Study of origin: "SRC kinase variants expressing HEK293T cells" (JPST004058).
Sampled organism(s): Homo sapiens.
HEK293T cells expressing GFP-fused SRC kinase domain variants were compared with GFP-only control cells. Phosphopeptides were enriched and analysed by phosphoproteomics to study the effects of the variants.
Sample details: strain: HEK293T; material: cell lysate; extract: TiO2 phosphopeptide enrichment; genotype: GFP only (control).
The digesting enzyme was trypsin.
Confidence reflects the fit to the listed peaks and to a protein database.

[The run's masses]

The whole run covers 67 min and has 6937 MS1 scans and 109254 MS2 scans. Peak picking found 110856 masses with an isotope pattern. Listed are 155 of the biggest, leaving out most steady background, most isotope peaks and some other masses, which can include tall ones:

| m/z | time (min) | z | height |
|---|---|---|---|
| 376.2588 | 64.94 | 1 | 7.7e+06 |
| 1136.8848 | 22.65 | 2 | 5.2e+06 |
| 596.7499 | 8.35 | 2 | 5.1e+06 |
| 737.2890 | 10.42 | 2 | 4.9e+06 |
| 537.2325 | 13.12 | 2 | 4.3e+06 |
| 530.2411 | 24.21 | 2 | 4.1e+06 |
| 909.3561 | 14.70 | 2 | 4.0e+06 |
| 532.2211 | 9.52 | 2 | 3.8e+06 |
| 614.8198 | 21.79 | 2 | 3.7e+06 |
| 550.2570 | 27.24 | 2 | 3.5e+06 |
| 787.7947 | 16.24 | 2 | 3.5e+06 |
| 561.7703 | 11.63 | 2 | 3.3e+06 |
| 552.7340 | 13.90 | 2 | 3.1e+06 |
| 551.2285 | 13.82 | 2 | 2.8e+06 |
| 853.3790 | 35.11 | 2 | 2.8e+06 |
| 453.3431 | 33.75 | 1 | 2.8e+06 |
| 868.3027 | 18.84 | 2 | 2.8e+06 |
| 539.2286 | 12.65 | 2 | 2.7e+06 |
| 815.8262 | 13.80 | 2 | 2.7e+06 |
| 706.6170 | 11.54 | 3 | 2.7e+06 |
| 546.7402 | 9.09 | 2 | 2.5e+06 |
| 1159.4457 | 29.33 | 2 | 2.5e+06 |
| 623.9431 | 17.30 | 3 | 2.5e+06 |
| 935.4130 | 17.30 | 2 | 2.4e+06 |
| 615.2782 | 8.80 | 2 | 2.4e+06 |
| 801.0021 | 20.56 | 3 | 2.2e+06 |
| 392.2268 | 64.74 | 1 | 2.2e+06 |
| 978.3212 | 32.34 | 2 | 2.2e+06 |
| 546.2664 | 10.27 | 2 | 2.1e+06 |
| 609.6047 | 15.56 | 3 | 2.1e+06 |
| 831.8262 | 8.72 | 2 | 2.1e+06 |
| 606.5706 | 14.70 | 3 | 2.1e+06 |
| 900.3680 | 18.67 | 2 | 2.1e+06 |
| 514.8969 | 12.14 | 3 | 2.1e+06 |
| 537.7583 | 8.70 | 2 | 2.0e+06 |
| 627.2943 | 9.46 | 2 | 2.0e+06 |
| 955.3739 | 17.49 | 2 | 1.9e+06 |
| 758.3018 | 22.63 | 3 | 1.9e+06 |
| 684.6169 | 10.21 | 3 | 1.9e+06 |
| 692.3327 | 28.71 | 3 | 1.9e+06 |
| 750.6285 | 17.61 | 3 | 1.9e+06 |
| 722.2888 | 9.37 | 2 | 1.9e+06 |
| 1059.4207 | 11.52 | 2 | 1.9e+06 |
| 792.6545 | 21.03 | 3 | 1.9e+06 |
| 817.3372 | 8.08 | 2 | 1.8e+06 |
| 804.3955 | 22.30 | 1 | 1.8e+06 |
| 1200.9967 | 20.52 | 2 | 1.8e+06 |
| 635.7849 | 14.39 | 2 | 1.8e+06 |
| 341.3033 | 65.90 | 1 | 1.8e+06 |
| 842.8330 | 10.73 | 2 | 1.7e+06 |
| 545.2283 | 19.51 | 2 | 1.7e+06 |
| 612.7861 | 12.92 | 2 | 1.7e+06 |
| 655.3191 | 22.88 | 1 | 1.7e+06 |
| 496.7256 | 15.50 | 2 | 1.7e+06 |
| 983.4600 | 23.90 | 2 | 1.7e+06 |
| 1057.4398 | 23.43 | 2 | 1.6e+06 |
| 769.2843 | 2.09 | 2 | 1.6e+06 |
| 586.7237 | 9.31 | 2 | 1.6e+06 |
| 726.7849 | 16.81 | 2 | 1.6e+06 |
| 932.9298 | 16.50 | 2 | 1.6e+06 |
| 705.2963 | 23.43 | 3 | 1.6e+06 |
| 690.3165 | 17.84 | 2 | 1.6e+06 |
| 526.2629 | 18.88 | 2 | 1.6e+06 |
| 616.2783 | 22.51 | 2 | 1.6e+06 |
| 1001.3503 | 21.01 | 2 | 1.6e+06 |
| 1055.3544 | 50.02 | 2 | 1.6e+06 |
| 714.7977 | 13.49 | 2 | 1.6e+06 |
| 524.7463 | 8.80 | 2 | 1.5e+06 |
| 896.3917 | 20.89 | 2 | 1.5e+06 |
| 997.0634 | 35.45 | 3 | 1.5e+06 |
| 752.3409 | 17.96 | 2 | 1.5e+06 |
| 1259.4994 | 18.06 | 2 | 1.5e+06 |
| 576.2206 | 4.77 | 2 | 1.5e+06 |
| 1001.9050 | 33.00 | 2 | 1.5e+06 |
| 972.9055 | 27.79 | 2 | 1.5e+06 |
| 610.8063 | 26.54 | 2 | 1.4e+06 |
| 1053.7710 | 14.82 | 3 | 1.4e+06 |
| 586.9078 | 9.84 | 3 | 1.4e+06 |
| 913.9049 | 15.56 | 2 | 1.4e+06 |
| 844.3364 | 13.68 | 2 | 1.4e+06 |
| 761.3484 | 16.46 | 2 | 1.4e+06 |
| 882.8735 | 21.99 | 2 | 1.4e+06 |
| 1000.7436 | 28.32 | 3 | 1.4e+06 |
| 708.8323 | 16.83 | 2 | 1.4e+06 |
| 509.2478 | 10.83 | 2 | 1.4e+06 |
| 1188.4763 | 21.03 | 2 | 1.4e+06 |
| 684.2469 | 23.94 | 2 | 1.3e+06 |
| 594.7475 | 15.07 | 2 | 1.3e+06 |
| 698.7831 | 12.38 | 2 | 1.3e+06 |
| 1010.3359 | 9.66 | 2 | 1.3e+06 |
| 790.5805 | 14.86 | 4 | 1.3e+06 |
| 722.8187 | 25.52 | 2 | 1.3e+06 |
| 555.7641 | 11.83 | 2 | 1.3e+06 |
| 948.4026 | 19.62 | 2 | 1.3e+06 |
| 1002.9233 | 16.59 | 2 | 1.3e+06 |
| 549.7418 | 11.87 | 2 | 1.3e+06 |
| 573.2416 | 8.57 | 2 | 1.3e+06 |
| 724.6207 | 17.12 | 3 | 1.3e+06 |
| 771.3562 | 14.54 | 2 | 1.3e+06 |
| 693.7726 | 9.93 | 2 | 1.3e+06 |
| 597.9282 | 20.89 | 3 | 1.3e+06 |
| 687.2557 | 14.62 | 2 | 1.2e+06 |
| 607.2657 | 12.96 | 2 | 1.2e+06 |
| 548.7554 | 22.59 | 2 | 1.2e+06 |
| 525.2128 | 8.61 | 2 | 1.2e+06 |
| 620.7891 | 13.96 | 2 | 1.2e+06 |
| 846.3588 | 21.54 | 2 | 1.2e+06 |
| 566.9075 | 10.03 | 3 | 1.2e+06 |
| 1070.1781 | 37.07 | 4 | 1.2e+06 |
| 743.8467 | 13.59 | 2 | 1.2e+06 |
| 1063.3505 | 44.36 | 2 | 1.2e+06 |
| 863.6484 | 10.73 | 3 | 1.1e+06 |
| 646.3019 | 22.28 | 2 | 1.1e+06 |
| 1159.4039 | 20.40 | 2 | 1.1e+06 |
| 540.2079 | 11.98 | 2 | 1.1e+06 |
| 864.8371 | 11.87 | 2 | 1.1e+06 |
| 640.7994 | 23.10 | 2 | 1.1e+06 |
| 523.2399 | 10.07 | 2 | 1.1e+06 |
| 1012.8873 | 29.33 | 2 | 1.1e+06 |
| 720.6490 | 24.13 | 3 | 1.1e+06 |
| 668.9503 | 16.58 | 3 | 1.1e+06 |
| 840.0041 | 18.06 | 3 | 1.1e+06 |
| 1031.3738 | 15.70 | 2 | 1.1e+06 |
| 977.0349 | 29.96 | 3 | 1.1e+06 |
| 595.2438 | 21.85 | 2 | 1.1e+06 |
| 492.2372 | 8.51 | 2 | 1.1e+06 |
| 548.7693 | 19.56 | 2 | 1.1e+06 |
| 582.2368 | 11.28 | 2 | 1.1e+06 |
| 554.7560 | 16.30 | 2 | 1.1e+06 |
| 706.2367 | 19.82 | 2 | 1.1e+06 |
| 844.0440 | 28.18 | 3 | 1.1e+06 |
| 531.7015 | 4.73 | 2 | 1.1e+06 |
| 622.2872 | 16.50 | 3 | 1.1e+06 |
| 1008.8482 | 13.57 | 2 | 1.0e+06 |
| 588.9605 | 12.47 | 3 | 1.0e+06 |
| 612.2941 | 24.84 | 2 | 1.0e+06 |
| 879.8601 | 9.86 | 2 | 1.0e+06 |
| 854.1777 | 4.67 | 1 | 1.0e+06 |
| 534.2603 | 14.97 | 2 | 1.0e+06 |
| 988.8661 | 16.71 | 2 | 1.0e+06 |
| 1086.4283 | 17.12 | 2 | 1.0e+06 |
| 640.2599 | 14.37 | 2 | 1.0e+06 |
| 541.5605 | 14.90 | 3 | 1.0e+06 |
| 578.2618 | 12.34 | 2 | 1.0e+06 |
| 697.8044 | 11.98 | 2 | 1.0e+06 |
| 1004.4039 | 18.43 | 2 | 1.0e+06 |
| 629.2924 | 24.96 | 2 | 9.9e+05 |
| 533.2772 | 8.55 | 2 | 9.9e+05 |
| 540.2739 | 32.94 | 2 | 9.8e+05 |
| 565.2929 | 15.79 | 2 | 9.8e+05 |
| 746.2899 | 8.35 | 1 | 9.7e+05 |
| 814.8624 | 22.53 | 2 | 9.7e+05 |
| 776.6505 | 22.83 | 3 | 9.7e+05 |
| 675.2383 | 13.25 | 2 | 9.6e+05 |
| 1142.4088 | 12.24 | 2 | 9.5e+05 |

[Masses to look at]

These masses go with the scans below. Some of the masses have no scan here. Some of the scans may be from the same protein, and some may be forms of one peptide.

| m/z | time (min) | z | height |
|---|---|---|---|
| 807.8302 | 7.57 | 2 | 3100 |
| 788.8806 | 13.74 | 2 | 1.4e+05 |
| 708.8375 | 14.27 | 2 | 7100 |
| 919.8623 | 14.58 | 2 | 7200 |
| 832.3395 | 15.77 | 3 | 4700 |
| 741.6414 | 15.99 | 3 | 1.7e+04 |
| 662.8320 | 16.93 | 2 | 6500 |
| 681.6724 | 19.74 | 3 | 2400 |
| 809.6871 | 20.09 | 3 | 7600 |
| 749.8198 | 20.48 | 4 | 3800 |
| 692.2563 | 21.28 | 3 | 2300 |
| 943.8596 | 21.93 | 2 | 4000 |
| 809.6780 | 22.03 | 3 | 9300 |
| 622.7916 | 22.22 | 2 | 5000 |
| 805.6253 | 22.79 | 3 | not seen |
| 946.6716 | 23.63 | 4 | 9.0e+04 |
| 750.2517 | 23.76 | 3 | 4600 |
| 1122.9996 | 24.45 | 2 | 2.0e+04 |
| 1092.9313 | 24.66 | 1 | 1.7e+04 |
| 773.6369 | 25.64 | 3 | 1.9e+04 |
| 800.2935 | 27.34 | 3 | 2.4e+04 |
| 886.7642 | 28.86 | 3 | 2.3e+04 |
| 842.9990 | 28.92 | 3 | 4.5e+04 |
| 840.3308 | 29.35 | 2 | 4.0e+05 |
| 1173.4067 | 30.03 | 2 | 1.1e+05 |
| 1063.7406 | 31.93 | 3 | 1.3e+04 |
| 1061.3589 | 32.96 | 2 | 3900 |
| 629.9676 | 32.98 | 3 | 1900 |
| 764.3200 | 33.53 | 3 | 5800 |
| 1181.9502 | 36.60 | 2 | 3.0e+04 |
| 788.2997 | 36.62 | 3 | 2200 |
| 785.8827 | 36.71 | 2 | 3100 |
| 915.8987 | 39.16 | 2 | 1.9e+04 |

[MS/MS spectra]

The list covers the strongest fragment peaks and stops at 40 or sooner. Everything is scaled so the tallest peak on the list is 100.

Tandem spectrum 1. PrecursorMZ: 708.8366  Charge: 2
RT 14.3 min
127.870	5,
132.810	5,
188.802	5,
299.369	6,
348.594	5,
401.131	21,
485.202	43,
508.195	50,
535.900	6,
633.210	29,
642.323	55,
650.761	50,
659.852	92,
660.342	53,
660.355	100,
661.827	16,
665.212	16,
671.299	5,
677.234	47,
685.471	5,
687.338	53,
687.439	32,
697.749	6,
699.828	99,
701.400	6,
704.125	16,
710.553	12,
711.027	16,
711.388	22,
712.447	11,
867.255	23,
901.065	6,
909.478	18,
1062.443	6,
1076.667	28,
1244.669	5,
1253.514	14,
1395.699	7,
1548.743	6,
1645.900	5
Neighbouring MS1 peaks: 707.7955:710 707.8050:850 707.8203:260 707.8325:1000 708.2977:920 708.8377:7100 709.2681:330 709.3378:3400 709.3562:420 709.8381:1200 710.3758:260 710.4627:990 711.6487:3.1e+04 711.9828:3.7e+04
Best match: RSPS[+79.9663]PTPTPGPSR, probability 0.35; RS[+79.9663]PSPTPTPGPSR, probability 0.25
Too few site-determining ions to place the modification firmly.
Matched peaks for the leading candidate: 660.355 (p-H3PO4²⁺ isotope), 699.828 (p-H2O²⁺), 659.852 (p-H3PO4²⁺), 508.195 (b4), 711.388 (y7), 909.478 (y9)

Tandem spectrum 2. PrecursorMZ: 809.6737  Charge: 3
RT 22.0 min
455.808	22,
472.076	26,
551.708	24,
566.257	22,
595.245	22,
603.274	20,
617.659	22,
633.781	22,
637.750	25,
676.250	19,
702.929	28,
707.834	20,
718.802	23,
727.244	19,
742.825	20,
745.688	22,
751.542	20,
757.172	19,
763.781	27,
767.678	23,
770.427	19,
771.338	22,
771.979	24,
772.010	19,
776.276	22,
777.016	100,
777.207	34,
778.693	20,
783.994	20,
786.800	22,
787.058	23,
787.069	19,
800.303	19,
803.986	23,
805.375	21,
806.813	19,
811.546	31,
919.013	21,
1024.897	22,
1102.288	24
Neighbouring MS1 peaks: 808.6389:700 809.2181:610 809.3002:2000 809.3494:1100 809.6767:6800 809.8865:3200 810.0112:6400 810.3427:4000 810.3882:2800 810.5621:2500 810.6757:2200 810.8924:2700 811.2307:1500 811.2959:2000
Best match: IREEELC[+57.0215]HHS[+79.9663]SSST[+79.9663]PLAADK, probability 0.10; IREEELC[+57.0215]HHSSSS[+79.9663]T[+79.9663]PLAADK, probability 0.10; IREEELC[+57.0215]HHSS[+79.9663]SST[+79.9663]PLAADK, probability 0.10; IREEELC[+57.0215]HHSSS[+79.9663]ST[+79.9663]PLAADK, probability 0.05
Too few site-determining ions to place the modification firmly.
Matched peaks for the leading candidate: 777.016 (p-H3PO4³⁺), 771.979 (y19³⁺), 803.986 (p-NH3³⁺)

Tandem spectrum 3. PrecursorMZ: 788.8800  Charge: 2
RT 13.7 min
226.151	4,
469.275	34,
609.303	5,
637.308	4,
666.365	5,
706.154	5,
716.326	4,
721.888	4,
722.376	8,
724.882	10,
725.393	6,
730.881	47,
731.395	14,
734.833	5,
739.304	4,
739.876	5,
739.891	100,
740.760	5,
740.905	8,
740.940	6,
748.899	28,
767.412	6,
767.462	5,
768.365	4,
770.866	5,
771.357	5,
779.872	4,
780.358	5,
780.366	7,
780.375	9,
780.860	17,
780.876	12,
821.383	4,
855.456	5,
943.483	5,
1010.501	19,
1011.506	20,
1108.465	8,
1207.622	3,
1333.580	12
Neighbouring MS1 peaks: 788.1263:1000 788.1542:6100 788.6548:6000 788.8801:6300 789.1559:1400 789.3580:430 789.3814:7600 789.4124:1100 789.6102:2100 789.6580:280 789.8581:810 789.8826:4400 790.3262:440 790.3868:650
Best match: RALPNNTSSS[+79.9663]PQPK, probability 0.50; RALPNNTS[+79.9663]SSPQPK, probability 0.25; RALPNNTSS[+79.9663]SPQPK, probability 0.10
Too few site-determining ions to place the modification firmly.
Matched peaks for the leading candidate: 739.891 (p-H3PO4²⁺), 469.275 (y4), 1011.506 (b10-H3PO4 isotope), 1010.501 (b10-H3PO4), 1333.580 (b12), 1108.465 (b10), 780.366 (p-NH3²⁺), 767.412 (b7), 666.365 (b6), 779.872 (p-H2O²⁺)

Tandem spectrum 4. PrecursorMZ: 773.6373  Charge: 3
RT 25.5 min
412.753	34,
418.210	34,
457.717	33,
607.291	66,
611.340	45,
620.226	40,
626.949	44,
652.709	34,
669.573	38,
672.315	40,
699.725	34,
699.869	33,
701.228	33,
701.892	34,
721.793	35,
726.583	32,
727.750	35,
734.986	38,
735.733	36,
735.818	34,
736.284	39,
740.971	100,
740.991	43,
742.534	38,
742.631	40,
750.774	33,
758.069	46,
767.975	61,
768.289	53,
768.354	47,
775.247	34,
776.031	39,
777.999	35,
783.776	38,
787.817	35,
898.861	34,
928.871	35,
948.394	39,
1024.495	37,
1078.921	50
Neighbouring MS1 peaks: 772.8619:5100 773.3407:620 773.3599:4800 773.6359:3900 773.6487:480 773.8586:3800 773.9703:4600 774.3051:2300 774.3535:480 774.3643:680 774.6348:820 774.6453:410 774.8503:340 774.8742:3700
Best match: YGGDSDHPSDGETS[+79.9663]VQPMMTK, probability 0.35; YGGDSDHPS[+79.9663]DGETSVQPMMTK, probability 0.10; YGGDSDHPSDGET[+79.9663]SVQPMMTK, probability 0.05; YGGDS[+79.9663]DHPSDGETSVQPMMTK, probability 0.05
Too few site-determining ions to place the modification firmly.
Matched peaks for the leading candidate: 740.971 (p-H3PO4³⁺), 607.291 (y5), 767.975 (p-NH3³⁺), 783.776 (b15-H2O²⁺)

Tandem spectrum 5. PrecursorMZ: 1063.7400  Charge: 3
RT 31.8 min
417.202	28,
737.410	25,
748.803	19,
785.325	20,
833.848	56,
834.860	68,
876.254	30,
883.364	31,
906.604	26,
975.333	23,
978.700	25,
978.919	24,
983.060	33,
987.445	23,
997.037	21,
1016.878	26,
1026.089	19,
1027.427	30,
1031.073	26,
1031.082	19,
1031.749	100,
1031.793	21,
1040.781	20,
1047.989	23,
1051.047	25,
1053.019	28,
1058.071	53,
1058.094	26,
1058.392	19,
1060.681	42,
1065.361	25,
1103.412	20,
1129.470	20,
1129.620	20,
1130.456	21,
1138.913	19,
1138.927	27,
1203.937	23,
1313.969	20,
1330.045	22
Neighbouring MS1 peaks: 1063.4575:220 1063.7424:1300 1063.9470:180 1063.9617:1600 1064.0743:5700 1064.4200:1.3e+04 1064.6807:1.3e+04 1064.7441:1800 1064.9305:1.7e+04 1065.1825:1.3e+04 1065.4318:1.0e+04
Best match: SIDTES[+79.9663]QGSSHFS[+79.9663]PPDDIGSAESNC[+57.0215]NYK, probability 0.15; SIDTESQGS[+79.9663]SHFS[+79.9663]PPDDIGSAESNC[+57.0215]NYK, probability 0.05; S[+79.9663]IDTESQGSSHFS[+79.9663]PPDDIGSAESNC[+57.0215]NYK, probability 0.05; SIDTESQGSS[+79.9663]HFS[+79.9663]PPDDIGSAESNC[+57.0215]NYK, probability 0.05
Too few site-determining ions to place the modification firmly.
Matched peaks for the leading candidate: 833.848 (y15²⁺), 1058.071 (p-NH3³⁺), 417.202 (b4), 997.037 (y26³⁺), 1313.969 (y23-NH3²⁺), 1129.470 (y10), 785.325 (y6), 1031.082 (p-H3PO4³⁺)

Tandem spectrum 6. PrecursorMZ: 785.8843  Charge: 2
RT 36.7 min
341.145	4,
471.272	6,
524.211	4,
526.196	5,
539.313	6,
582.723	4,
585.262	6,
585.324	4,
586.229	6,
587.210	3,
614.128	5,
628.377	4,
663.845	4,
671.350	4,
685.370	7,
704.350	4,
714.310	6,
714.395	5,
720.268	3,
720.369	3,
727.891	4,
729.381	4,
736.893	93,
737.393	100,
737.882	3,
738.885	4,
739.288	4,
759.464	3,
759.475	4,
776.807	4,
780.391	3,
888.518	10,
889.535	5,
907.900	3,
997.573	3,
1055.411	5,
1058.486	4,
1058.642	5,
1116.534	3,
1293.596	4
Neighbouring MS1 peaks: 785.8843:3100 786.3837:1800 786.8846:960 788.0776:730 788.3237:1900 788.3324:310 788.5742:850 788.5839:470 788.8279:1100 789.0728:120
Best match: MS[+79.9663]VDAVEIETLRK, probability 0.90
Matched peaks: 737.393 (p-H3PO4²⁺ isotope), 736.893 (p-H3PO4²⁺), 888.518 (y7), 585.262 (b6-H3PO4), 714.310 (b7-H3PO4), 1058.642 (y9), 759.475 (y6), 663.845 (b12-H3PO4²⁺), 628.377 (y5-H2O), 720.369 (y12²⁺)

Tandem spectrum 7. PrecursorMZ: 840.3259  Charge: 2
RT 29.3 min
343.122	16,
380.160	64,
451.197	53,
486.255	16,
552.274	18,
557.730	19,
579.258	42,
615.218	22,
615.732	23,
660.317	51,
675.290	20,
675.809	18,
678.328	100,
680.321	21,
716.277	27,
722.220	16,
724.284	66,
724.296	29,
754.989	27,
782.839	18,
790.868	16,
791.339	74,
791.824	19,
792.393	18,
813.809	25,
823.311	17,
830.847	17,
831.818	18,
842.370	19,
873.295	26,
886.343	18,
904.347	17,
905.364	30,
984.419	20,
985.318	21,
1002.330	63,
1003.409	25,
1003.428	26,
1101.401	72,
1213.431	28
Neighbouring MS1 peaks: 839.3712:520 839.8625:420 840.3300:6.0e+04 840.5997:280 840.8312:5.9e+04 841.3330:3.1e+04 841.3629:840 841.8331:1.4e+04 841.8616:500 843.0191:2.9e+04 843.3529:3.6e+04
Best match: TMFAQVES[+79.9663]DDEEAK, probability 0.90
Matched peaks: 678.328 (b6), 791.339 (p-H3PO4²⁺), 1101.401 (y9), 724.284 (y12²⁺), 380.160 (b3), 1002.330 (y8), 451.197 (b4), 660.317 (b6-H2O), 579.258 (b5), 873.295 (y7), 1003.428 (y9-H3PO4), 675.290 (y12-H3PO4²⁺), 831.818 (p-NH3²⁺), 904.347 (y8-H3PO4)

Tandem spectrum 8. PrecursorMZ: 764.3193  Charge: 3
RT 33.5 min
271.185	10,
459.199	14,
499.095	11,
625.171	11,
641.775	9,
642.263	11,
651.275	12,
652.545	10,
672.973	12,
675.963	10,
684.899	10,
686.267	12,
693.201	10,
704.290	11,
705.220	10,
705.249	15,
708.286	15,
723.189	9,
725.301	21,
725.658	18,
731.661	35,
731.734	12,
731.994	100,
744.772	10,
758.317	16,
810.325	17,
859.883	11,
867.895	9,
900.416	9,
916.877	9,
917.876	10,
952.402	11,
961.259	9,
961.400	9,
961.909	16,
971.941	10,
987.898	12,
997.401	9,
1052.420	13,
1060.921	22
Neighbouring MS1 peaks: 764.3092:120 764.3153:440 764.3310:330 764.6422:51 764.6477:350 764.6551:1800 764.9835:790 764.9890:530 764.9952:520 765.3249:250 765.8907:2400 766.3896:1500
Best match: GLGAC[+57.0215]TLLGS[+79.9663]PRHS[+79.9663]PSTS[+79.9663]PR, probability 0.25; GLGAC[+57.0215]TLLGSPRHS[+79.9663]PS[+79.9663]TS[+79.9663]PR, probability 0.10; GLGAC[+57.0215]TLLGS[+79.9663]PRHS[+79.9663]PS[+79.9663]TSPR, probability 0.05
Too few site-determining ions to place the modification firmly.
Matched peaks for the leading candidate: 731.661 (p-H3PO4³⁺), 1060.921 (y18²⁺), 758.317 (p-H2O³⁺), 961.909 (b18-H3PO4²⁺ isotope), 459.199 (b5), 1052.420 (y18-NH3²⁺), 987.898 (y16-H2O²⁺), 704.290 (y12-H3PO4²⁺), 744.772 (y12-NH3²⁺), 917.876 (b17-H2O²⁺), 916.877 (y15²⁺), 867.895 (y15-H3PO4²⁺), 961.400 (b18-H3PO4²⁺)

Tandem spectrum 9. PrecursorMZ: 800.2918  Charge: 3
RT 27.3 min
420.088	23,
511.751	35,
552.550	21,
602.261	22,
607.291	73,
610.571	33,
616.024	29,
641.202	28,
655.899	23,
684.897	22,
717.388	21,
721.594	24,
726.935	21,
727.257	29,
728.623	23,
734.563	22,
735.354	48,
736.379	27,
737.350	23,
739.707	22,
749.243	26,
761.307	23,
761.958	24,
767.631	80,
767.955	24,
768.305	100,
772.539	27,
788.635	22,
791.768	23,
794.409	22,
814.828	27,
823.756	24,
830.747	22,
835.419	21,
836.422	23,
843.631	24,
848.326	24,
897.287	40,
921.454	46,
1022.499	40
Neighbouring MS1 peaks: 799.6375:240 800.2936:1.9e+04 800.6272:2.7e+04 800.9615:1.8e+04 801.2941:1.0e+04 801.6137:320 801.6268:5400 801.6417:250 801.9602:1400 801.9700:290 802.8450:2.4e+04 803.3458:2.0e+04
Best match: YGGDS[+79.9663]DHPS[+79.9663]DGETSVQPMMTK, probability 0.55
Matched peaks: 767.631 (p-H3PO4³⁺), 607.291 (y5), 735.354 (y6), 921.454 (y8), 1022.499 (y9), 511.751 (y9²⁺), 823.756 (b15-H2O²⁺), 420.088 (int S[+79.9663]DH), 739.707 (b13²⁺)

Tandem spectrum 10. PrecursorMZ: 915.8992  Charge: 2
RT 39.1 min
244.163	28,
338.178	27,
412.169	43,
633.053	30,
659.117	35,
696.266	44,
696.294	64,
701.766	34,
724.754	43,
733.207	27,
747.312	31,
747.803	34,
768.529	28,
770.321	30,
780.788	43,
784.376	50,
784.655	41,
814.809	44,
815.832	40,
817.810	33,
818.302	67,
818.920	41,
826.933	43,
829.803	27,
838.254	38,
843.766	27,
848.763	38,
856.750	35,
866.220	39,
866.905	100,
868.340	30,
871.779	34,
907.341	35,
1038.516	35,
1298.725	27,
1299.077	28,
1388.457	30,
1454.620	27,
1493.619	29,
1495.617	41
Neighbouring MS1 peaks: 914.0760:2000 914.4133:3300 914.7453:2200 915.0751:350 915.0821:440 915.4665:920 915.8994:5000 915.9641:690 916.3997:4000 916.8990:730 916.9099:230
Best match: SLHPWYGIT[+79.9663]PTSS[+79.9663]PK, probability 0.65; SLHPWYGIT[+79.9663]PTS[+79.9663]SPK, probability 0.15; SLHPWYGIT[+79.9663]PT[+79.9663]SSPK, probability 0.05
Too few site-determining ions to place the modification firmly.
Matched peaks for the leading candidate: 866.905 (p-H3PO4²⁺), 696.294 (y6), 784.376 (b6), 815.832 (y13²⁺), 747.312 (y12²⁺), 1493.619 (y12), 244.163 (y2), 338.178 (b3)

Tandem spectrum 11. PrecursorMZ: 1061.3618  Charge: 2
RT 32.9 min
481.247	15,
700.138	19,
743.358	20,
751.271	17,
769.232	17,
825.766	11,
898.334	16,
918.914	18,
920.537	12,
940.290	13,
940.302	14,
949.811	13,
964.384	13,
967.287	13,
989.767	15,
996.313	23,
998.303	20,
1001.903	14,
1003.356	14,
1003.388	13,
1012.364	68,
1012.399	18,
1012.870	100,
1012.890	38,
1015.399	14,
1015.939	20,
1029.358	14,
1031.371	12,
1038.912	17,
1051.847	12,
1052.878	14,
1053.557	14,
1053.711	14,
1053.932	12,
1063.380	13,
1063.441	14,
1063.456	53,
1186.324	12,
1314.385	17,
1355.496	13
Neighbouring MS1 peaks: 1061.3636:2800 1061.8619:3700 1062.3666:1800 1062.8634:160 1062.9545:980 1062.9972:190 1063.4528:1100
Best match: LEDDS[+79.9663]EES[+79.9663]DAEFDEGFK, probability 0.60
Matched peaks: 1012.870 (p-H3PO4²⁺ isotope), 1012.364 (p-H3PO4²⁺), 996.313 (y16-NH3²⁺), 769.232 (b6), 967.287 (b8-H3PO4), 940.290 (y15²⁺)

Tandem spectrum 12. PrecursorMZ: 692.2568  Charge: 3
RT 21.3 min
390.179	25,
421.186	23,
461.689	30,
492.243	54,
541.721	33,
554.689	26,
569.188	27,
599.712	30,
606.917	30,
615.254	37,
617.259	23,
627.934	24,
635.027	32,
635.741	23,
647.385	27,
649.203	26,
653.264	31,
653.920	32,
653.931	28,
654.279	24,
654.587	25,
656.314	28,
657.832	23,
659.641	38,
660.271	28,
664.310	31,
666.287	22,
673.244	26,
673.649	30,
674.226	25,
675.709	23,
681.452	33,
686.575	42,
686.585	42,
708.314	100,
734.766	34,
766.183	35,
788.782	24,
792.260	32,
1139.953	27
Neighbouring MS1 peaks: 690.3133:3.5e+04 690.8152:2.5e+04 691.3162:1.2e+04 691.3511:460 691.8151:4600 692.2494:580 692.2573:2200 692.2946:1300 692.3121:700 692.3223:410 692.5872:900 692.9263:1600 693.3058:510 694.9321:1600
Best match: KS[+79.9663]PSSDSWT[+79.9663]C[+57.0215]ADTSTER, probability 0.20; KS[+79.9663]PSSDS[+79.9663]WTC[+57.0215]ADTSTER, probability 0.10; KSPSS[+79.9663]DSWT[+79.9663]C[+57.0215]ADTSTER, probability 0.05; KSPSSDS[+79.9663]WT[+79.9663]C[+57.0215]ADTSTER, probability 0.05
Too few site-determining ions to place the modification firmly.
Matched peaks for the leading candidate: 708.314 (y6), 492.243 (y4), 686.575 (p-NH3³⁺), 792.260 (b13²⁺), 461.689 (y8-NH3²⁺), 599.712 (b10-H3PO4²⁺), 390.179 (y7²⁺), 675.709 (b11-NH3²⁺)

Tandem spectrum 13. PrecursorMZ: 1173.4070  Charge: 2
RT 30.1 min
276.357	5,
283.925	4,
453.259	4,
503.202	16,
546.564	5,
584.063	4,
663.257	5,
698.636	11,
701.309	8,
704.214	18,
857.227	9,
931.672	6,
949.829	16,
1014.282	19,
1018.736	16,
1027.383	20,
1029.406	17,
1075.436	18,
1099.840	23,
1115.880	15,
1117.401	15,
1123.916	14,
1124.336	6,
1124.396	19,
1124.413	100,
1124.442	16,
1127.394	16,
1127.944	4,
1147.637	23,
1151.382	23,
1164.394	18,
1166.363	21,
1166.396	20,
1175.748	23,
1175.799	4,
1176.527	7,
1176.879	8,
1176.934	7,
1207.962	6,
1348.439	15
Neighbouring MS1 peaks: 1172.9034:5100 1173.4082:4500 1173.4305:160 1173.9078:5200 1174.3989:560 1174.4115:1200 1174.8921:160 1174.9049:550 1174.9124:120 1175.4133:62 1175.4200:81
Best match: unidentified

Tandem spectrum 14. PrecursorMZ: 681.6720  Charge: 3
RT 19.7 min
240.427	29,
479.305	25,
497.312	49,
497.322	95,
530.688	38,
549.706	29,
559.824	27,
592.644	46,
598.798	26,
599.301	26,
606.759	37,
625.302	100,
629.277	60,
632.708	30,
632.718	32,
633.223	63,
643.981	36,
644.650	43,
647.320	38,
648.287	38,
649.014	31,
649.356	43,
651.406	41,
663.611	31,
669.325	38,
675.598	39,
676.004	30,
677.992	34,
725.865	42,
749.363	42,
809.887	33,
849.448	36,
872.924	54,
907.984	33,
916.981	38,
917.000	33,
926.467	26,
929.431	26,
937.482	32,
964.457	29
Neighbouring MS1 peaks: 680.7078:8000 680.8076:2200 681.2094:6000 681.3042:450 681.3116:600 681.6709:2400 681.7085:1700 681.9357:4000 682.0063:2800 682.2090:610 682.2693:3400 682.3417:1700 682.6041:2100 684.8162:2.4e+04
Best match: IGQQVDREPGDVAT[+79.9663]PPRK, probability 0.60
Matched peaks: 497.322 (y4), 872.924 (y15²⁺), 749.363 (y6), 651.406 (y6-H3PO4), 643.981 (y17³⁺), 649.014 (p-H3PO4³⁺), 676.004 (p-NH3³⁺), 926.467 (b8)

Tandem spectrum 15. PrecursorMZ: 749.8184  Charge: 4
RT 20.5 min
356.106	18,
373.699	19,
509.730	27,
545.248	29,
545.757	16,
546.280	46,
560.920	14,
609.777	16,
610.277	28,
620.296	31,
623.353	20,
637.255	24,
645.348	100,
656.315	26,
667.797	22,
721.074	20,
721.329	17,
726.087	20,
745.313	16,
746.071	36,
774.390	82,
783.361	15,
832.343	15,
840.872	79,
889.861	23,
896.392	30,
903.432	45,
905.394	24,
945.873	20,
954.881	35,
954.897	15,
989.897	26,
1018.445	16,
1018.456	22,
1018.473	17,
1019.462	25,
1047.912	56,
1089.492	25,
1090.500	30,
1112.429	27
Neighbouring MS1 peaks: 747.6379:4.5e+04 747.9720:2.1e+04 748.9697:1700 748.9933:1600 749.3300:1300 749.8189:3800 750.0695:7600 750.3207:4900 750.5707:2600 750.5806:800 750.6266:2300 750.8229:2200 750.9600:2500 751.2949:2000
Best match: FRNQVEEDAEDS[+79.9663]GEADDEEKPEIHK, probability 0.90
Matched peaks: 645.348 (b5), 774.390 (b6), 840.872 (y15-H3PO4²⁺), 546.280 (b4), 903.432 (b7), 620.296 (y10²⁺), 1090.500 (b9 isotope), 545.248 (b9²⁺), 509.730 (b8²⁺), 989.897 (y17²⁺), 1089.492 (b9), 1019.462 (b8 isotope), 905.394 (y16-H3PO4²⁺), 889.861 (y15²⁺), 1018.456 (b8), 623.353 (y5), 945.873 (y16-NH3²⁺), 609.777 (b10²⁺), 745.313 (p-H2O⁴⁺), 832.343 (y14²⁺), 783.361 (y14-H3PO4²⁺)

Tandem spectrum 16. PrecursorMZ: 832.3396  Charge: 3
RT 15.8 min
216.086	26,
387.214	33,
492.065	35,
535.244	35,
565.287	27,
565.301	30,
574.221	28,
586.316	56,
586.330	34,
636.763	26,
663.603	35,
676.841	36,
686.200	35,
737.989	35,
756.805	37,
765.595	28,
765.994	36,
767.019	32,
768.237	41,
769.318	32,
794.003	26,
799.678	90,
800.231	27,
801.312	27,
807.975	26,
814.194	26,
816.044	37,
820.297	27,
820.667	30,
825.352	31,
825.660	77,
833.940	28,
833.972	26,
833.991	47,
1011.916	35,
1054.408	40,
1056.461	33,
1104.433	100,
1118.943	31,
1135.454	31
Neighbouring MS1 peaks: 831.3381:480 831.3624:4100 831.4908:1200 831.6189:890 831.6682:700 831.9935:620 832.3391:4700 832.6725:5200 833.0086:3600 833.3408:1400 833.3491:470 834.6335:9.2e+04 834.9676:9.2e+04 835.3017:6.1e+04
Best match: STVTGERQS[+79.9663]GDGQES[+79.9663]TEPVENK, probability 0.15; STVT[+79.9663]GERQSGDGQES[+79.9663]TEPVENK, probability 0.10; S[+79.9663]TVTGERQSGDGQES[+79.9663]TEPVENK, probability 0.10
Too few site-determining ions to place the modification firmly.
Matched peaks for the leading candidate: 1104.433 (y19²⁺), 799.678 (p-H3PO4³⁺), 586.316 (y5), 756.805 (b14²⁺)

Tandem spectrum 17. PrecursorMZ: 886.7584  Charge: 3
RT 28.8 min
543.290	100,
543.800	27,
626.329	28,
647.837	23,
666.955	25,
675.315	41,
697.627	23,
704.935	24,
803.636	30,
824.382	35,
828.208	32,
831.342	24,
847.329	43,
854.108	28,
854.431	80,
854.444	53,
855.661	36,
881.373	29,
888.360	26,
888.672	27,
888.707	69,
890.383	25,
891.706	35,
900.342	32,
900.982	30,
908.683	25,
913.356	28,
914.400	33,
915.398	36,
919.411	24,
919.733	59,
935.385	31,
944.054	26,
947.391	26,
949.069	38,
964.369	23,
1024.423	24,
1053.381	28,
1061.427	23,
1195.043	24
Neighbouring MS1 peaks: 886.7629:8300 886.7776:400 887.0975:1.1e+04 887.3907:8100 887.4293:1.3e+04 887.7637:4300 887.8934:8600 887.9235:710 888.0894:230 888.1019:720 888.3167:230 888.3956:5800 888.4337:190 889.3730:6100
Best match: RLEQTSVRDPS[+79.9663]PEADAPVLGSPEK, probability 0.50; RLEQTSVRDPSPEADAPVLGS[+79.9663]PEK, probability 0.05
Too few site-determining ions to place the modification firmly.
Matched peaks for the leading candidate: 543.290 (b9²⁺), 854.444 (p-H3PO4³⁺ isotope), 675.315 (b11²⁺), 914.400 (y17-NH3²⁺), 854.108 (p-H3PO4³⁺), 626.329 (b11-H3PO4²⁺), 1195.043 (y22²⁺)

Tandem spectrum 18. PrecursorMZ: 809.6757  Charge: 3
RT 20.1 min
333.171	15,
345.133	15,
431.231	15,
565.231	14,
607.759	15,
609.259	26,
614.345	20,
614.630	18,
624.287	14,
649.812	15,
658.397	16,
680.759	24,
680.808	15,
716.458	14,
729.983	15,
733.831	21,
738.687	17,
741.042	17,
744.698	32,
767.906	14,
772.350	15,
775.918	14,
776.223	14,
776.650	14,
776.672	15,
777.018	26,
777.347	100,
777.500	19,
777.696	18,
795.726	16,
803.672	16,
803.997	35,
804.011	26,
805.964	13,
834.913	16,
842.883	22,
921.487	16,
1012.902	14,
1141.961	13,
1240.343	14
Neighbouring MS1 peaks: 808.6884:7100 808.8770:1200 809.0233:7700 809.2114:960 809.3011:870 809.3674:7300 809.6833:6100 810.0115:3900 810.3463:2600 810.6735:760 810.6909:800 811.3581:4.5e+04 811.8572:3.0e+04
Best match: IREEELC[+57.0215]HHSS[+79.9663]SST[+79.9663]PLAADK, probability 0.20; IREEELC[+57.0215]HHS[+79.9663]SSST[+79.9663]PLAADK, probability 0.15; IREEELC[+57.0215]HHSS[+79.9663]SS[+79.9663]TPLAADK, probability 0.05; IREEELC[+57.0215]HHS[+79.9663]SSS[+79.9663]TPLAADK, probability 0.05
Too few site-determining ions to place the modification firmly.
Matched peaks for the leading candidate: 777.347 (y7-H2O), 803.997 (p-NH3³⁺), 804.011 (p-H2O³⁺ isotope), 777.018 (p-H3PO4³⁺), 680.759 (y12²⁺), 614.345 (y6), 803.672 (p-H2O³⁺), 333.171 (y3), 680.808 (b11-H3PO4²⁺)

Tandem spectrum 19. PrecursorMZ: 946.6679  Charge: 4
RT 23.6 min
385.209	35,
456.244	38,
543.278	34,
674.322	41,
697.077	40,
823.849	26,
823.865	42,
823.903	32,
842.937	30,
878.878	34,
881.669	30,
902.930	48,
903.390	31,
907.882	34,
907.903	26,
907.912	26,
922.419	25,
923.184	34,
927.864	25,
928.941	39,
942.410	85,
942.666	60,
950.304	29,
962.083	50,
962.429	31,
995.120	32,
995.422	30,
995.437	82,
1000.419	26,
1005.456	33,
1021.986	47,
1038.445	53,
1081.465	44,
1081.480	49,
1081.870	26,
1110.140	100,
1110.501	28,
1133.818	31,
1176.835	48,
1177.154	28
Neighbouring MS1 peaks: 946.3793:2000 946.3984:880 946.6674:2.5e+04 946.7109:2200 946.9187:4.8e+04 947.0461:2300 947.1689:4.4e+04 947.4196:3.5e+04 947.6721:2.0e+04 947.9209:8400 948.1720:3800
Best match: VGVEASEET[+79.9663]PQTSSSSARPGTPSDHQSQEASQFER, probability 0.20; VGVEASEETPQTSSSSARPGT[+79.9663]PSDHQSQEASQFER, probability 0.05; VGVEASEETPQTSS[+79.9663]SSARPGTPSDHQSQEASQFER, probability 0.05; VGVEASEETPQTS[+79.9663]SSSARPGTPSDHQSQEASQFER, probability 0.05
Too few site-determining ions to place the modification firmly.
Matched peaks for the leading candidate: 1110.140 (y30³⁺), 942.410 (b18²⁺), 1081.480 (y9), 1176.835 (y32³⁺), 456.244 (b5), 385.209 (b4), 543.278 (b6), 1133.818 (y31³⁺)

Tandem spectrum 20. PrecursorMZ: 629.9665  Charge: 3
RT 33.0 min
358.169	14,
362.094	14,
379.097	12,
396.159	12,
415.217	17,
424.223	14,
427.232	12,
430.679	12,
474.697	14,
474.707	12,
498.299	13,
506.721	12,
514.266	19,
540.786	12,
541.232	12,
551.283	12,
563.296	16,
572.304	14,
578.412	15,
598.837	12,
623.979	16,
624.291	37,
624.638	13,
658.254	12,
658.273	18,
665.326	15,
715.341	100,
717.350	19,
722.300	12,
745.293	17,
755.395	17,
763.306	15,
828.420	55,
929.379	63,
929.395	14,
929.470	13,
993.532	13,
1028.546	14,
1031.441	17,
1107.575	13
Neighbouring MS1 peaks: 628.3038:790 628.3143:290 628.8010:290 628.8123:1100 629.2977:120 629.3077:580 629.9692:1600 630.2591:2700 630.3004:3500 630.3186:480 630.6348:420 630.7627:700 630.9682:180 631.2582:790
Best match: PNS[+79.9663]PSISPSILSNTEHK, probability 0.90
Matched peaks: 715.341 (y6), 929.379 (b9-H2O), 828.420 (y7), 624.291 (p-NH3³⁺), 514.266 (y4), 755.395 (y14²⁺), 745.293 (b7-H2O), 563.296 (y10²⁺), 665.326 (b7-H3PO4), 763.306 (b7), 358.169 (y6²⁺), 1028.546 (y9), 1107.575 (y10-H2O), 658.254 (b6-H2O), 379.097 (b3)

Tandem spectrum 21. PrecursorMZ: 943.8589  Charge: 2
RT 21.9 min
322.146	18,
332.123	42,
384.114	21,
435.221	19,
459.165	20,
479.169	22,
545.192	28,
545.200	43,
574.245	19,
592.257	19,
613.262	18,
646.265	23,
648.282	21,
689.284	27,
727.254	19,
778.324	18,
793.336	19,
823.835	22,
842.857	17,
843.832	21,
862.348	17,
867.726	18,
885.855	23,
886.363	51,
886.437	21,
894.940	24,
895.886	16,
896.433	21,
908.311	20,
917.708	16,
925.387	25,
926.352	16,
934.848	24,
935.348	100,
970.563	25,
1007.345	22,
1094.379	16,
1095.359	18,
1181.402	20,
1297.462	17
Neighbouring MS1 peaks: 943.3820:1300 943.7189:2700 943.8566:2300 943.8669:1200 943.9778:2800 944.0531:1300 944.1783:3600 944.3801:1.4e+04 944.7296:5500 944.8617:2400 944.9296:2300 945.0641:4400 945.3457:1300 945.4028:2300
Best match: DSFIENSSSNC[+57.0215]TSGSS[+79.9663]K, probability 0.30; DSFIENSSSNC[+57.0215]TSGS[+79.9663]SK, probability 0.30; DSFIENSSSNC[+57.0215]TS[+79.9663]GSSK, probability 0.20
Too few site-determining ions to place the modification firmly.
Matched peaks for the leading candidate: 935.348 (p-NH3²⁺), 886.363 (y16²⁺), 545.200 (y5), 332.123 (b3-H2O), 689.284 (b6-NH3), 934.848 (p-H2O²⁺), 1007.345 (y9), 384.114 (y3-NH3), 1181.402 (y11), 574.245 (b5-H2O), 793.336 (b7), 592.257 (b5), 862.348 (b8-H2O), 1094.379 (y10)

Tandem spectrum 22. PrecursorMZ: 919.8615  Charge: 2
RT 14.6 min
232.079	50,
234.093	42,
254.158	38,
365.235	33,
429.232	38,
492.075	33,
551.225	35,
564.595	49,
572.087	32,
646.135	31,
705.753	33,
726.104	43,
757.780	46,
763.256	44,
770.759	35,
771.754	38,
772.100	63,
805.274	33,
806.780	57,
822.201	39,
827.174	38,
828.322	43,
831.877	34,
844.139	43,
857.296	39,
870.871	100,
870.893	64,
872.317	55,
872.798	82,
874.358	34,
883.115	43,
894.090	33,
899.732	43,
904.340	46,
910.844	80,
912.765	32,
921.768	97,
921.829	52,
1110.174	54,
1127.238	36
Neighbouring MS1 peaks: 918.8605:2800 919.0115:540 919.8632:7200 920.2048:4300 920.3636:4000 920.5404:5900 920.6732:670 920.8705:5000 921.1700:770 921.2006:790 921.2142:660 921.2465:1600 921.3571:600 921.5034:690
Best match: LIHGEDSDS[+79.9663]EGEEEGR, probability 0.50; LIHGEDS[+79.9663]DSEGEEEGR, probability 0.05
Too few site-determining ions to place the modification firmly.
Matched peaks for the leading candidate: 870.871 (p-H3PO4²⁺), 910.844 (p-H2O²⁺), 806.780 (y14²⁺), 757.780 (y14-H3PO4²⁺), 874.358 (y8-H3PO4)

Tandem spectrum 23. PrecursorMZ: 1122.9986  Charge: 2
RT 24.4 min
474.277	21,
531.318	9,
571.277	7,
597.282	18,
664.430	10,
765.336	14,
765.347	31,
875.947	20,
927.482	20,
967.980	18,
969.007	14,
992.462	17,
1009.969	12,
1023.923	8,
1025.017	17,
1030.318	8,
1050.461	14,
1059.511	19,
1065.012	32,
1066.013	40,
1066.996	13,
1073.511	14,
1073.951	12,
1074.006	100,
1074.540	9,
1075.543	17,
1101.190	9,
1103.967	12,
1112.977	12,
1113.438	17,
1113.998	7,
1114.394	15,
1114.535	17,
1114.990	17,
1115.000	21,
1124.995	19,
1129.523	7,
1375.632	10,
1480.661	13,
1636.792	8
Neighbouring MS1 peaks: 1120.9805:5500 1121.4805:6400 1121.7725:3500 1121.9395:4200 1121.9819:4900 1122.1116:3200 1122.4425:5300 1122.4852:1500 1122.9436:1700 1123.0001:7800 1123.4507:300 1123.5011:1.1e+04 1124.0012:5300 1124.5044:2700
Best match: GSS[+79.9663]PSIRPIQGSQGSSS[+79.9663]PVEK, probability 0.20; GS[+79.9663]SPSIRPIQGSQGSSS[+79.9663]PVEK, probability 0.05; GSS[+79.9663]PSIRPIQGSQGSS[+79.9663]SPVEK, probability 0.05; GSS[+79.9663]PSIRPIQGSQGS[+79.9663]SSPVEK, probability 0.05
Too few site-determining ions to place the modification firmly.
Matched peaks for the leading candidate: 1074.006 (p-H3PO4²⁺), 765.336 (b7), 1480.661 (y14), 1375.632 (b13), 1636.792 (y15), 1113.998 (p-H2O²⁺)

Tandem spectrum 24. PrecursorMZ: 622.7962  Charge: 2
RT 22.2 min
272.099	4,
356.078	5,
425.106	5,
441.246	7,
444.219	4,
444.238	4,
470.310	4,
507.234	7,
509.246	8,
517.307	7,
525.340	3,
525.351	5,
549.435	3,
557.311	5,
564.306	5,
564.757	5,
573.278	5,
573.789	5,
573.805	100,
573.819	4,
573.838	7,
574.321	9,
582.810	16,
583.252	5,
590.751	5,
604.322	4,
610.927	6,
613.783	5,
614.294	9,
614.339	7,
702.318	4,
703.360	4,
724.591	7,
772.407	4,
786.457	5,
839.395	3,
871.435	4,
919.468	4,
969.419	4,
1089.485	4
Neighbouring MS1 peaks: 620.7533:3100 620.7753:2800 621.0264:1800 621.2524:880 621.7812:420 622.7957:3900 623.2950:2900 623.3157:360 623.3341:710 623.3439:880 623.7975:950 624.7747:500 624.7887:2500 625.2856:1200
Best match: RAFS[+79.9663]EGQITR, probability 0.99
Matched peaks: 573.805 (p-H3PO4²⁺), 574.321 (y5), 517.307 (y4), 557.311 (y5-NH3), 573.278 (b5-H3PO4), 613.783 (p-H2O²⁺), 703.360 (y6), 444.238 (b4-H3PO4), 919.468 (y8-H3PO4), 772.407 (y7-H3PO4), 969.419 (b8), 871.435 (b8-H3PO4)

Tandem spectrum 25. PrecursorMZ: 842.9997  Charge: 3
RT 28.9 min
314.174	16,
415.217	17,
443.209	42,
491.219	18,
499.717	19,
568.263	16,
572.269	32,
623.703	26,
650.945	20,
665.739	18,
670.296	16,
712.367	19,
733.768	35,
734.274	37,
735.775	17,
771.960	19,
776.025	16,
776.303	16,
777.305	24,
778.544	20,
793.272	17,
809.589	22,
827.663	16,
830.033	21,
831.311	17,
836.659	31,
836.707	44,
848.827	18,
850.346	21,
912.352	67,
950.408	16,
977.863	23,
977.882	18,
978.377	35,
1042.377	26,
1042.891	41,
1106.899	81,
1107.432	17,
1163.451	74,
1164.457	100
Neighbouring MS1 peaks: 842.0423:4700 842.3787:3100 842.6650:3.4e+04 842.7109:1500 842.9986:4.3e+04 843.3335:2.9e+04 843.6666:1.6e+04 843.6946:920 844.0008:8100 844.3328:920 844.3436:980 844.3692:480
Best match: AELEEMEEVHPS[+79.9663]DEEEEDATK isolated at M+1, probability 0.85
Matched peaks: 1106.899 (y18²⁺), 1163.451 (y19²⁺), 912.352 (y15²⁺), 443.209 (b4), 734.274 (y12²⁺ isotope), 733.768 (y12²⁺), 836.659 (p-H2O³⁺), 1042.377 (y17²⁺), 977.863 (y16²⁺), 415.217 (a4), 950.408 (y8), 314.174 (b3)

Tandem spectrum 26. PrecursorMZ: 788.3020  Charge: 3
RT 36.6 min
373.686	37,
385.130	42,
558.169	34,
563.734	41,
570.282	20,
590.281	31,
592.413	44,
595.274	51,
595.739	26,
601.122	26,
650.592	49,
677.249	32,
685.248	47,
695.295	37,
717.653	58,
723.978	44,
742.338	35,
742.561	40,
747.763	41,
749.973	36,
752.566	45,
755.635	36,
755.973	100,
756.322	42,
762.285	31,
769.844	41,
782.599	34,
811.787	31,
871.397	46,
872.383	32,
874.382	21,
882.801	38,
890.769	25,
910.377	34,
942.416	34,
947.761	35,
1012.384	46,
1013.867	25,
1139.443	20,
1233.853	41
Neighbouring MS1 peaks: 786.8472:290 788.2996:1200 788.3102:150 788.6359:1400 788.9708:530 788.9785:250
Best match: LKLEDDS[+79.9663]EES[+79.9663]DAEFDEGFK, probability 0.90
Matched peaks: 595.274 (y5), 871.397 (y7), 1012.384 (y17-H3PO4²⁺), 563.734 (y10-H3PO4²⁺), 755.635 (p-H3PO4³⁺), 742.338 (y6), 942.416 (y8), 677.249 (y11²⁺), 762.285 (b13-H3PO4²⁺), 1139.443 (b9)

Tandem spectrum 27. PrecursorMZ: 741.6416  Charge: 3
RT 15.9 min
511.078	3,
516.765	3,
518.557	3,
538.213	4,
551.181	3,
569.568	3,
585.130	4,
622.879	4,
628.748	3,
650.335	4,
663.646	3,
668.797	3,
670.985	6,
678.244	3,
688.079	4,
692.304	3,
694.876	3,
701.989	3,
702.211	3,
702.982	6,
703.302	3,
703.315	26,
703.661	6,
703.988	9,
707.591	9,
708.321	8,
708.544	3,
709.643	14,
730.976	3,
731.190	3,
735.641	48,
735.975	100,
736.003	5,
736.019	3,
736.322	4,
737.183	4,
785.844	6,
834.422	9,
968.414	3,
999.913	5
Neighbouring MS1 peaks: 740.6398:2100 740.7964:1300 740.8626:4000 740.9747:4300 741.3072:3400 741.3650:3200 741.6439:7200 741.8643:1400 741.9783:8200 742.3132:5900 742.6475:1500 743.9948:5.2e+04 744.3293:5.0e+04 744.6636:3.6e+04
Best match: QPPYS[+79.9663]PHHS[+79.9663]PTPSPHGSPR, probability 0.75; QPPY[+79.9663]SPHHS[+79.9663]PTPSPHGSPR, probability 0.05; QPPYS[+79.9663]PHHSPT[+79.9663]PSPHGSPR, probability 0.05
Too few site-determining ions to place the modification firmly.
Matched peaks for the leading candidate: 735.975 (p-NH3³⁺), 735.641 (p-H2O³⁺), 834.422 (y8), 785.844 (y14²⁺), 650.335 (y6), 516.765 (y10²⁺), 668.797 (y12²⁺)

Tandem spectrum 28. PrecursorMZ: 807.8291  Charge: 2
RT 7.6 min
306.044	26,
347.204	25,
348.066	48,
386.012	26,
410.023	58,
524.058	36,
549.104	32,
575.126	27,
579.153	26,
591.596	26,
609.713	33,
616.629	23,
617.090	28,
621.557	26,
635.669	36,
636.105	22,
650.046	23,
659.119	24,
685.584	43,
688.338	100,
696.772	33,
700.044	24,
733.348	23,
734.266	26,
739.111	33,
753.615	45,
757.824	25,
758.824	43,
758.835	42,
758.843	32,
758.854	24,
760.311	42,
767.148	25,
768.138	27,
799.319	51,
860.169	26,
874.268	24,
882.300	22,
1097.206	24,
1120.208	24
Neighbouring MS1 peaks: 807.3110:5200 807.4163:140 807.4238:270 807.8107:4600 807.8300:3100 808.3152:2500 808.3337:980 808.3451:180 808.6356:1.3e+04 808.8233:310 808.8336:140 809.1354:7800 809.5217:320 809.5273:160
Best match: QNSNSQS[+79.9663]TPGSSGQR, probability 0.20; QNSNSQST[+79.9663]PGSSGQR, probability 0.20; QNSNS[+79.9663]QSTPGSSGQR, probability 0.15
Too few site-determining ions to place the modification firmly.
Matched peaks for the leading candidate: 688.338 (y7), 799.319 (p-NH3²⁺), 758.843 (p-H3PO4²⁺)

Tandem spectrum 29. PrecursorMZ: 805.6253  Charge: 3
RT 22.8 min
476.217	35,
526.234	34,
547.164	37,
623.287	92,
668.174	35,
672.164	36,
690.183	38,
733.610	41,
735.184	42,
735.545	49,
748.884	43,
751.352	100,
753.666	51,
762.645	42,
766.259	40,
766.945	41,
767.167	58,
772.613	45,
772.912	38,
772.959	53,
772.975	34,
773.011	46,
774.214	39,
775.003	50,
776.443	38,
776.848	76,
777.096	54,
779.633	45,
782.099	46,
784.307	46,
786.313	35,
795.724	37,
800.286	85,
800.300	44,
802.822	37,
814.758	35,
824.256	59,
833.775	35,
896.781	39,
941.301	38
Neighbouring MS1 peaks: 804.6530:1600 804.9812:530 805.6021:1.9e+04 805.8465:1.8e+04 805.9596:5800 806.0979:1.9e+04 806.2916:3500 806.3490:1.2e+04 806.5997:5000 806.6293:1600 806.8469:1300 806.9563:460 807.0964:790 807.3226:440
Best match: YGGDSDHPS[+79.9663]DGETS[+79.9663]VQPM[+15.9949]MTK, probability 0.20; YGGDS[+79.9663]DHPSDGETS[+79.9663]VQPM[+15.9949]MTK, probability 0.15; YGGDSDHPSDGET[+79.9663]S[+79.9663]VQPM[+15.9949]MTK, probability 0.05; YGGDSDHPS[+79.9663]DGET[+79.9663]SVQPM[+15.9949]MTK, probability 0.05
Too few site-determining ions to place the modification firmly.
Matched peaks for the leading candidate: 751.352 (y6), 623.287 (y5), 772.959 (p-H3PO4³⁺), 774.214 (b14-H2O²⁺), 896.781 (b16²⁺), 547.164 (b10-H2O²⁺), 526.234 (y4)

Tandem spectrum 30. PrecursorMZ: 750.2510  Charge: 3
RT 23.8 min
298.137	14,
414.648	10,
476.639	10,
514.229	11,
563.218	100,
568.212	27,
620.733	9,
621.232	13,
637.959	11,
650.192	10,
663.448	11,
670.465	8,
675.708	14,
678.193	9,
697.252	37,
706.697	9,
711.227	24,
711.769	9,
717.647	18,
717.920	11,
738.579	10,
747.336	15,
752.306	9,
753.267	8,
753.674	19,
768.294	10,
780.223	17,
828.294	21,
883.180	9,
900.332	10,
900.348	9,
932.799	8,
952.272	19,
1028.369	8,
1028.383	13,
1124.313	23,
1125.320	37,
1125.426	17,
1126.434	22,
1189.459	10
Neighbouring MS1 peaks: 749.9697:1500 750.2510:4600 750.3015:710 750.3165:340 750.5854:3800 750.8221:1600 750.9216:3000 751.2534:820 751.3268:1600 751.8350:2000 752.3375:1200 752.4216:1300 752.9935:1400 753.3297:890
Best match: HSC[+57.0215]S[+79.9663]PMGDGDPEAMEES[+79.9663]PR, probability 0.80; HS[+79.9663]C[+57.0215]SPMGDGDPEAMEES[+79.9663]PR, probability 0.15
Too few site-determining ions to place the modification firmly.
Matched peaks for the leading candidate: 563.218 (y9²⁺), 697.252 (y5), 568.212 (y4), 711.227 (b13²⁺), 1124.313 (b10), 1126.434 (y9 isotope), 828.294 (y6), 952.272 (b8), 1125.426 (y9), 780.223 (b6), 298.137 (int PEA), 675.708 (b12²⁺), 621.232 (y10²⁺ isotope), 514.229 (y9-H3PO4²⁺), 414.648 (y6²⁺), 476.639 (b8²⁺), 620.733 (y10²⁺), 1028.369 (y8), 932.799 (y16²⁺)

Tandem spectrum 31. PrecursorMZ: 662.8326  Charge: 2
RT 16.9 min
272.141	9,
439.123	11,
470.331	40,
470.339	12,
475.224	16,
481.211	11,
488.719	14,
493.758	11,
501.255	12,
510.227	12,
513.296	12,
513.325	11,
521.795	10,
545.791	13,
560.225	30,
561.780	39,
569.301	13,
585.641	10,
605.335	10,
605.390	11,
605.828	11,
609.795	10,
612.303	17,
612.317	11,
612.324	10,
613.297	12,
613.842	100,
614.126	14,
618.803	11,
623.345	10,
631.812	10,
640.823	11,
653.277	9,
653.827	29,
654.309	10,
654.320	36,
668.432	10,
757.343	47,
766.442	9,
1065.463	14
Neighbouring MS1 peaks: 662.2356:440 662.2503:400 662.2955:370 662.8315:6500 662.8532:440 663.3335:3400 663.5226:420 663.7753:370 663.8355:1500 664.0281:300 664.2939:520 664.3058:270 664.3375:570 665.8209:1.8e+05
Best match: TTNNEKS[+79.9663]PIIK, probability 0.95
Matched peaks: 613.842 (p-H3PO4²⁺), 757.343 (b7-H3PO4), 470.331 (y4), 561.780 (y9²⁺), 654.320 (p-NH3²⁺), 560.225 (b5), 653.827 (p-H2O²⁺), 612.303 (y10²⁺), 1065.463 (b9)

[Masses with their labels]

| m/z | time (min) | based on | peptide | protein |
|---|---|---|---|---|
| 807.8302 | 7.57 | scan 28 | QNSNSQS[+79.9663]TPGSSGQR (only a guess) | POM121C (or a close relative), if the peptide is right |
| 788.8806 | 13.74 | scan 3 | RALPNNTSSS[+79.9663]PQPK (site uncertain) | TP53 |
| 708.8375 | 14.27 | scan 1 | RSPS[+79.9663]PTPTPGPSR (only a guess) | CENPA, if the peptide is right |
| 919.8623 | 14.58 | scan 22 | LIHGEDSDS[+79.9663]EGEEEGR (uncertain) | UBE2O, if the peptide is right |
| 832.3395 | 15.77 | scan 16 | STVTGERQS[+79.9663]GDGQES[+79.9663]TEPVENK (only a guess) | CASC3, if the peptide is right |
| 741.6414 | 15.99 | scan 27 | QPPYS[+79.9663]PHHS[+79.9663]PTPSPHGSPR (site uncertain) | NFATC1 |
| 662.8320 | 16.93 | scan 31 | TTNNEKS[+79.9663]PIIK | WDHD1 |
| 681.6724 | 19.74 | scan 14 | IGQQVDREPGDVAT[+79.9663]PPRK (uncertain) | ORC6, if the peptide is right |
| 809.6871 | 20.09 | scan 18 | IREEELC[+57.0215]HHSS[+79.9663]SST[+79.9663]PLAADK (only a guess) | POM121C, if the peptide is right |
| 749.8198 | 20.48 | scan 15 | FRNQVEEDAEDS[+79.9663]GEADDEEKPEIHK | WDHD1 |
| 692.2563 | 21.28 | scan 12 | KS[+79.9663]PSSDSWT[+79.9663]C[+57.0215]ADTSTER (only a guess) | ARFGAP1, if the peptide is right |
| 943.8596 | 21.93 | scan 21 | DSFIENSSSNC[+57.0215]TSGSS[+79.9663]K (only a guess) | ATXN2, if the peptide is right |
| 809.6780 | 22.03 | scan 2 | IREEELC[+57.0215]HHS[+79.9663]SSST[+79.9663]PLAADK (only a guess) | POM121C, if the peptide is right |
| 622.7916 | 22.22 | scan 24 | RAFS[+79.9663]EGQITR | CDCA7L |
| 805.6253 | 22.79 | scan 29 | YGGDSDHPS[+79.9663]DGETS[+79.9663]VQPM[+15.9949]MTK (only a guess) | DGCR8, if the peptide is right |
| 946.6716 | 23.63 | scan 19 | VGVEASEET[+79.9663]PQTSSSSARPGTPSDHQSQEASQFER (only a guess) | GIGYF2, if the peptide is right |
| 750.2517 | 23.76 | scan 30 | HSC[+57.0215]S[+79.9663]PMGDGDPEAMEES[+79.9663]PR (site uncertain) | USP36 |
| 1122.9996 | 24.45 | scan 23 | GSS[+79.9663]PSIRPIQGSQGSSS[+79.9663]PVEK (only a guess) | BAP1, if the peptide is right |
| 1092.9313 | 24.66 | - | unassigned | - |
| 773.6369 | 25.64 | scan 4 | YGGDSDHPSDGETS[+79.9663]VQPMMTK (only a guess) | DGCR8, if the peptide is right |
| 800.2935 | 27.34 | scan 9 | YGGDS[+79.9663]DHPS[+79.9663]DGETSVQPMMTK (uncertain) | DGCR8, if the peptide is right |
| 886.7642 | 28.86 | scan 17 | RLEQTSVRDPS[+79.9663]PEADAPVLGSPEK (only a guess) | CASC3, if the peptide is right |
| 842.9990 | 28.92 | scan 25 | AELEEMEEVHPS[+79.9663]DEEEEDATK isolated at M+1 | MAP1A |
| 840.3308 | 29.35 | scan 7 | TMFAQVES[+79.9663]DDEEAK | WDR70 |
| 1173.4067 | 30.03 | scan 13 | unassigned | - |
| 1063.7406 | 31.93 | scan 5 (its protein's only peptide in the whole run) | SIDTES[+79.9663]QGSSHFS[+79.9663]PPDDIGSAESNC[+57.0215]NYK (only a guess) | MFAP3, if the peptide is right (rests on one peptide) |
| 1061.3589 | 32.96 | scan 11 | LEDDS[+79.9663]EES[+79.9663]DAEFDEGFK (uncertain) | ERCC6, if the peptide is right |
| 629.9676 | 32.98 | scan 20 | PNS[+79.9663]PSISPSILSNTEHK | ATXN2 |
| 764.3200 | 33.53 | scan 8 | GLGAC[+57.0215]TLLGS[+79.9663]PRHS[+79.9663]PSTS[+79.9663]PR (only a guess) | NFATC1, if the peptide is right |
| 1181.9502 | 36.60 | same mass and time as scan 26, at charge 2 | LKLEDDS[+79.9663]EES[+79.9663]DAEFDEGFK | ERCC6 |
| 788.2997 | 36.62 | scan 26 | LKLEDDS[+79.9663]EES[+79.9663]DAEFDEGFK | ERCC6 |
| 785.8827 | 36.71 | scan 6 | MS[+79.9663]VDAVEIETLRK | GTF2I |
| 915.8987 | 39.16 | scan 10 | SLHPWYGIT[+79.9663]PTSS[+79.9663]PK (site uncertain) | MICALL1 |

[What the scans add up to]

- Scans 15 and 31: 2 peptides of WD repeat and HMG-box DNA-binding protein 1 (WDHD1, O75717). These scans cover residues 857-881 and 952-962 of its 1129 residues.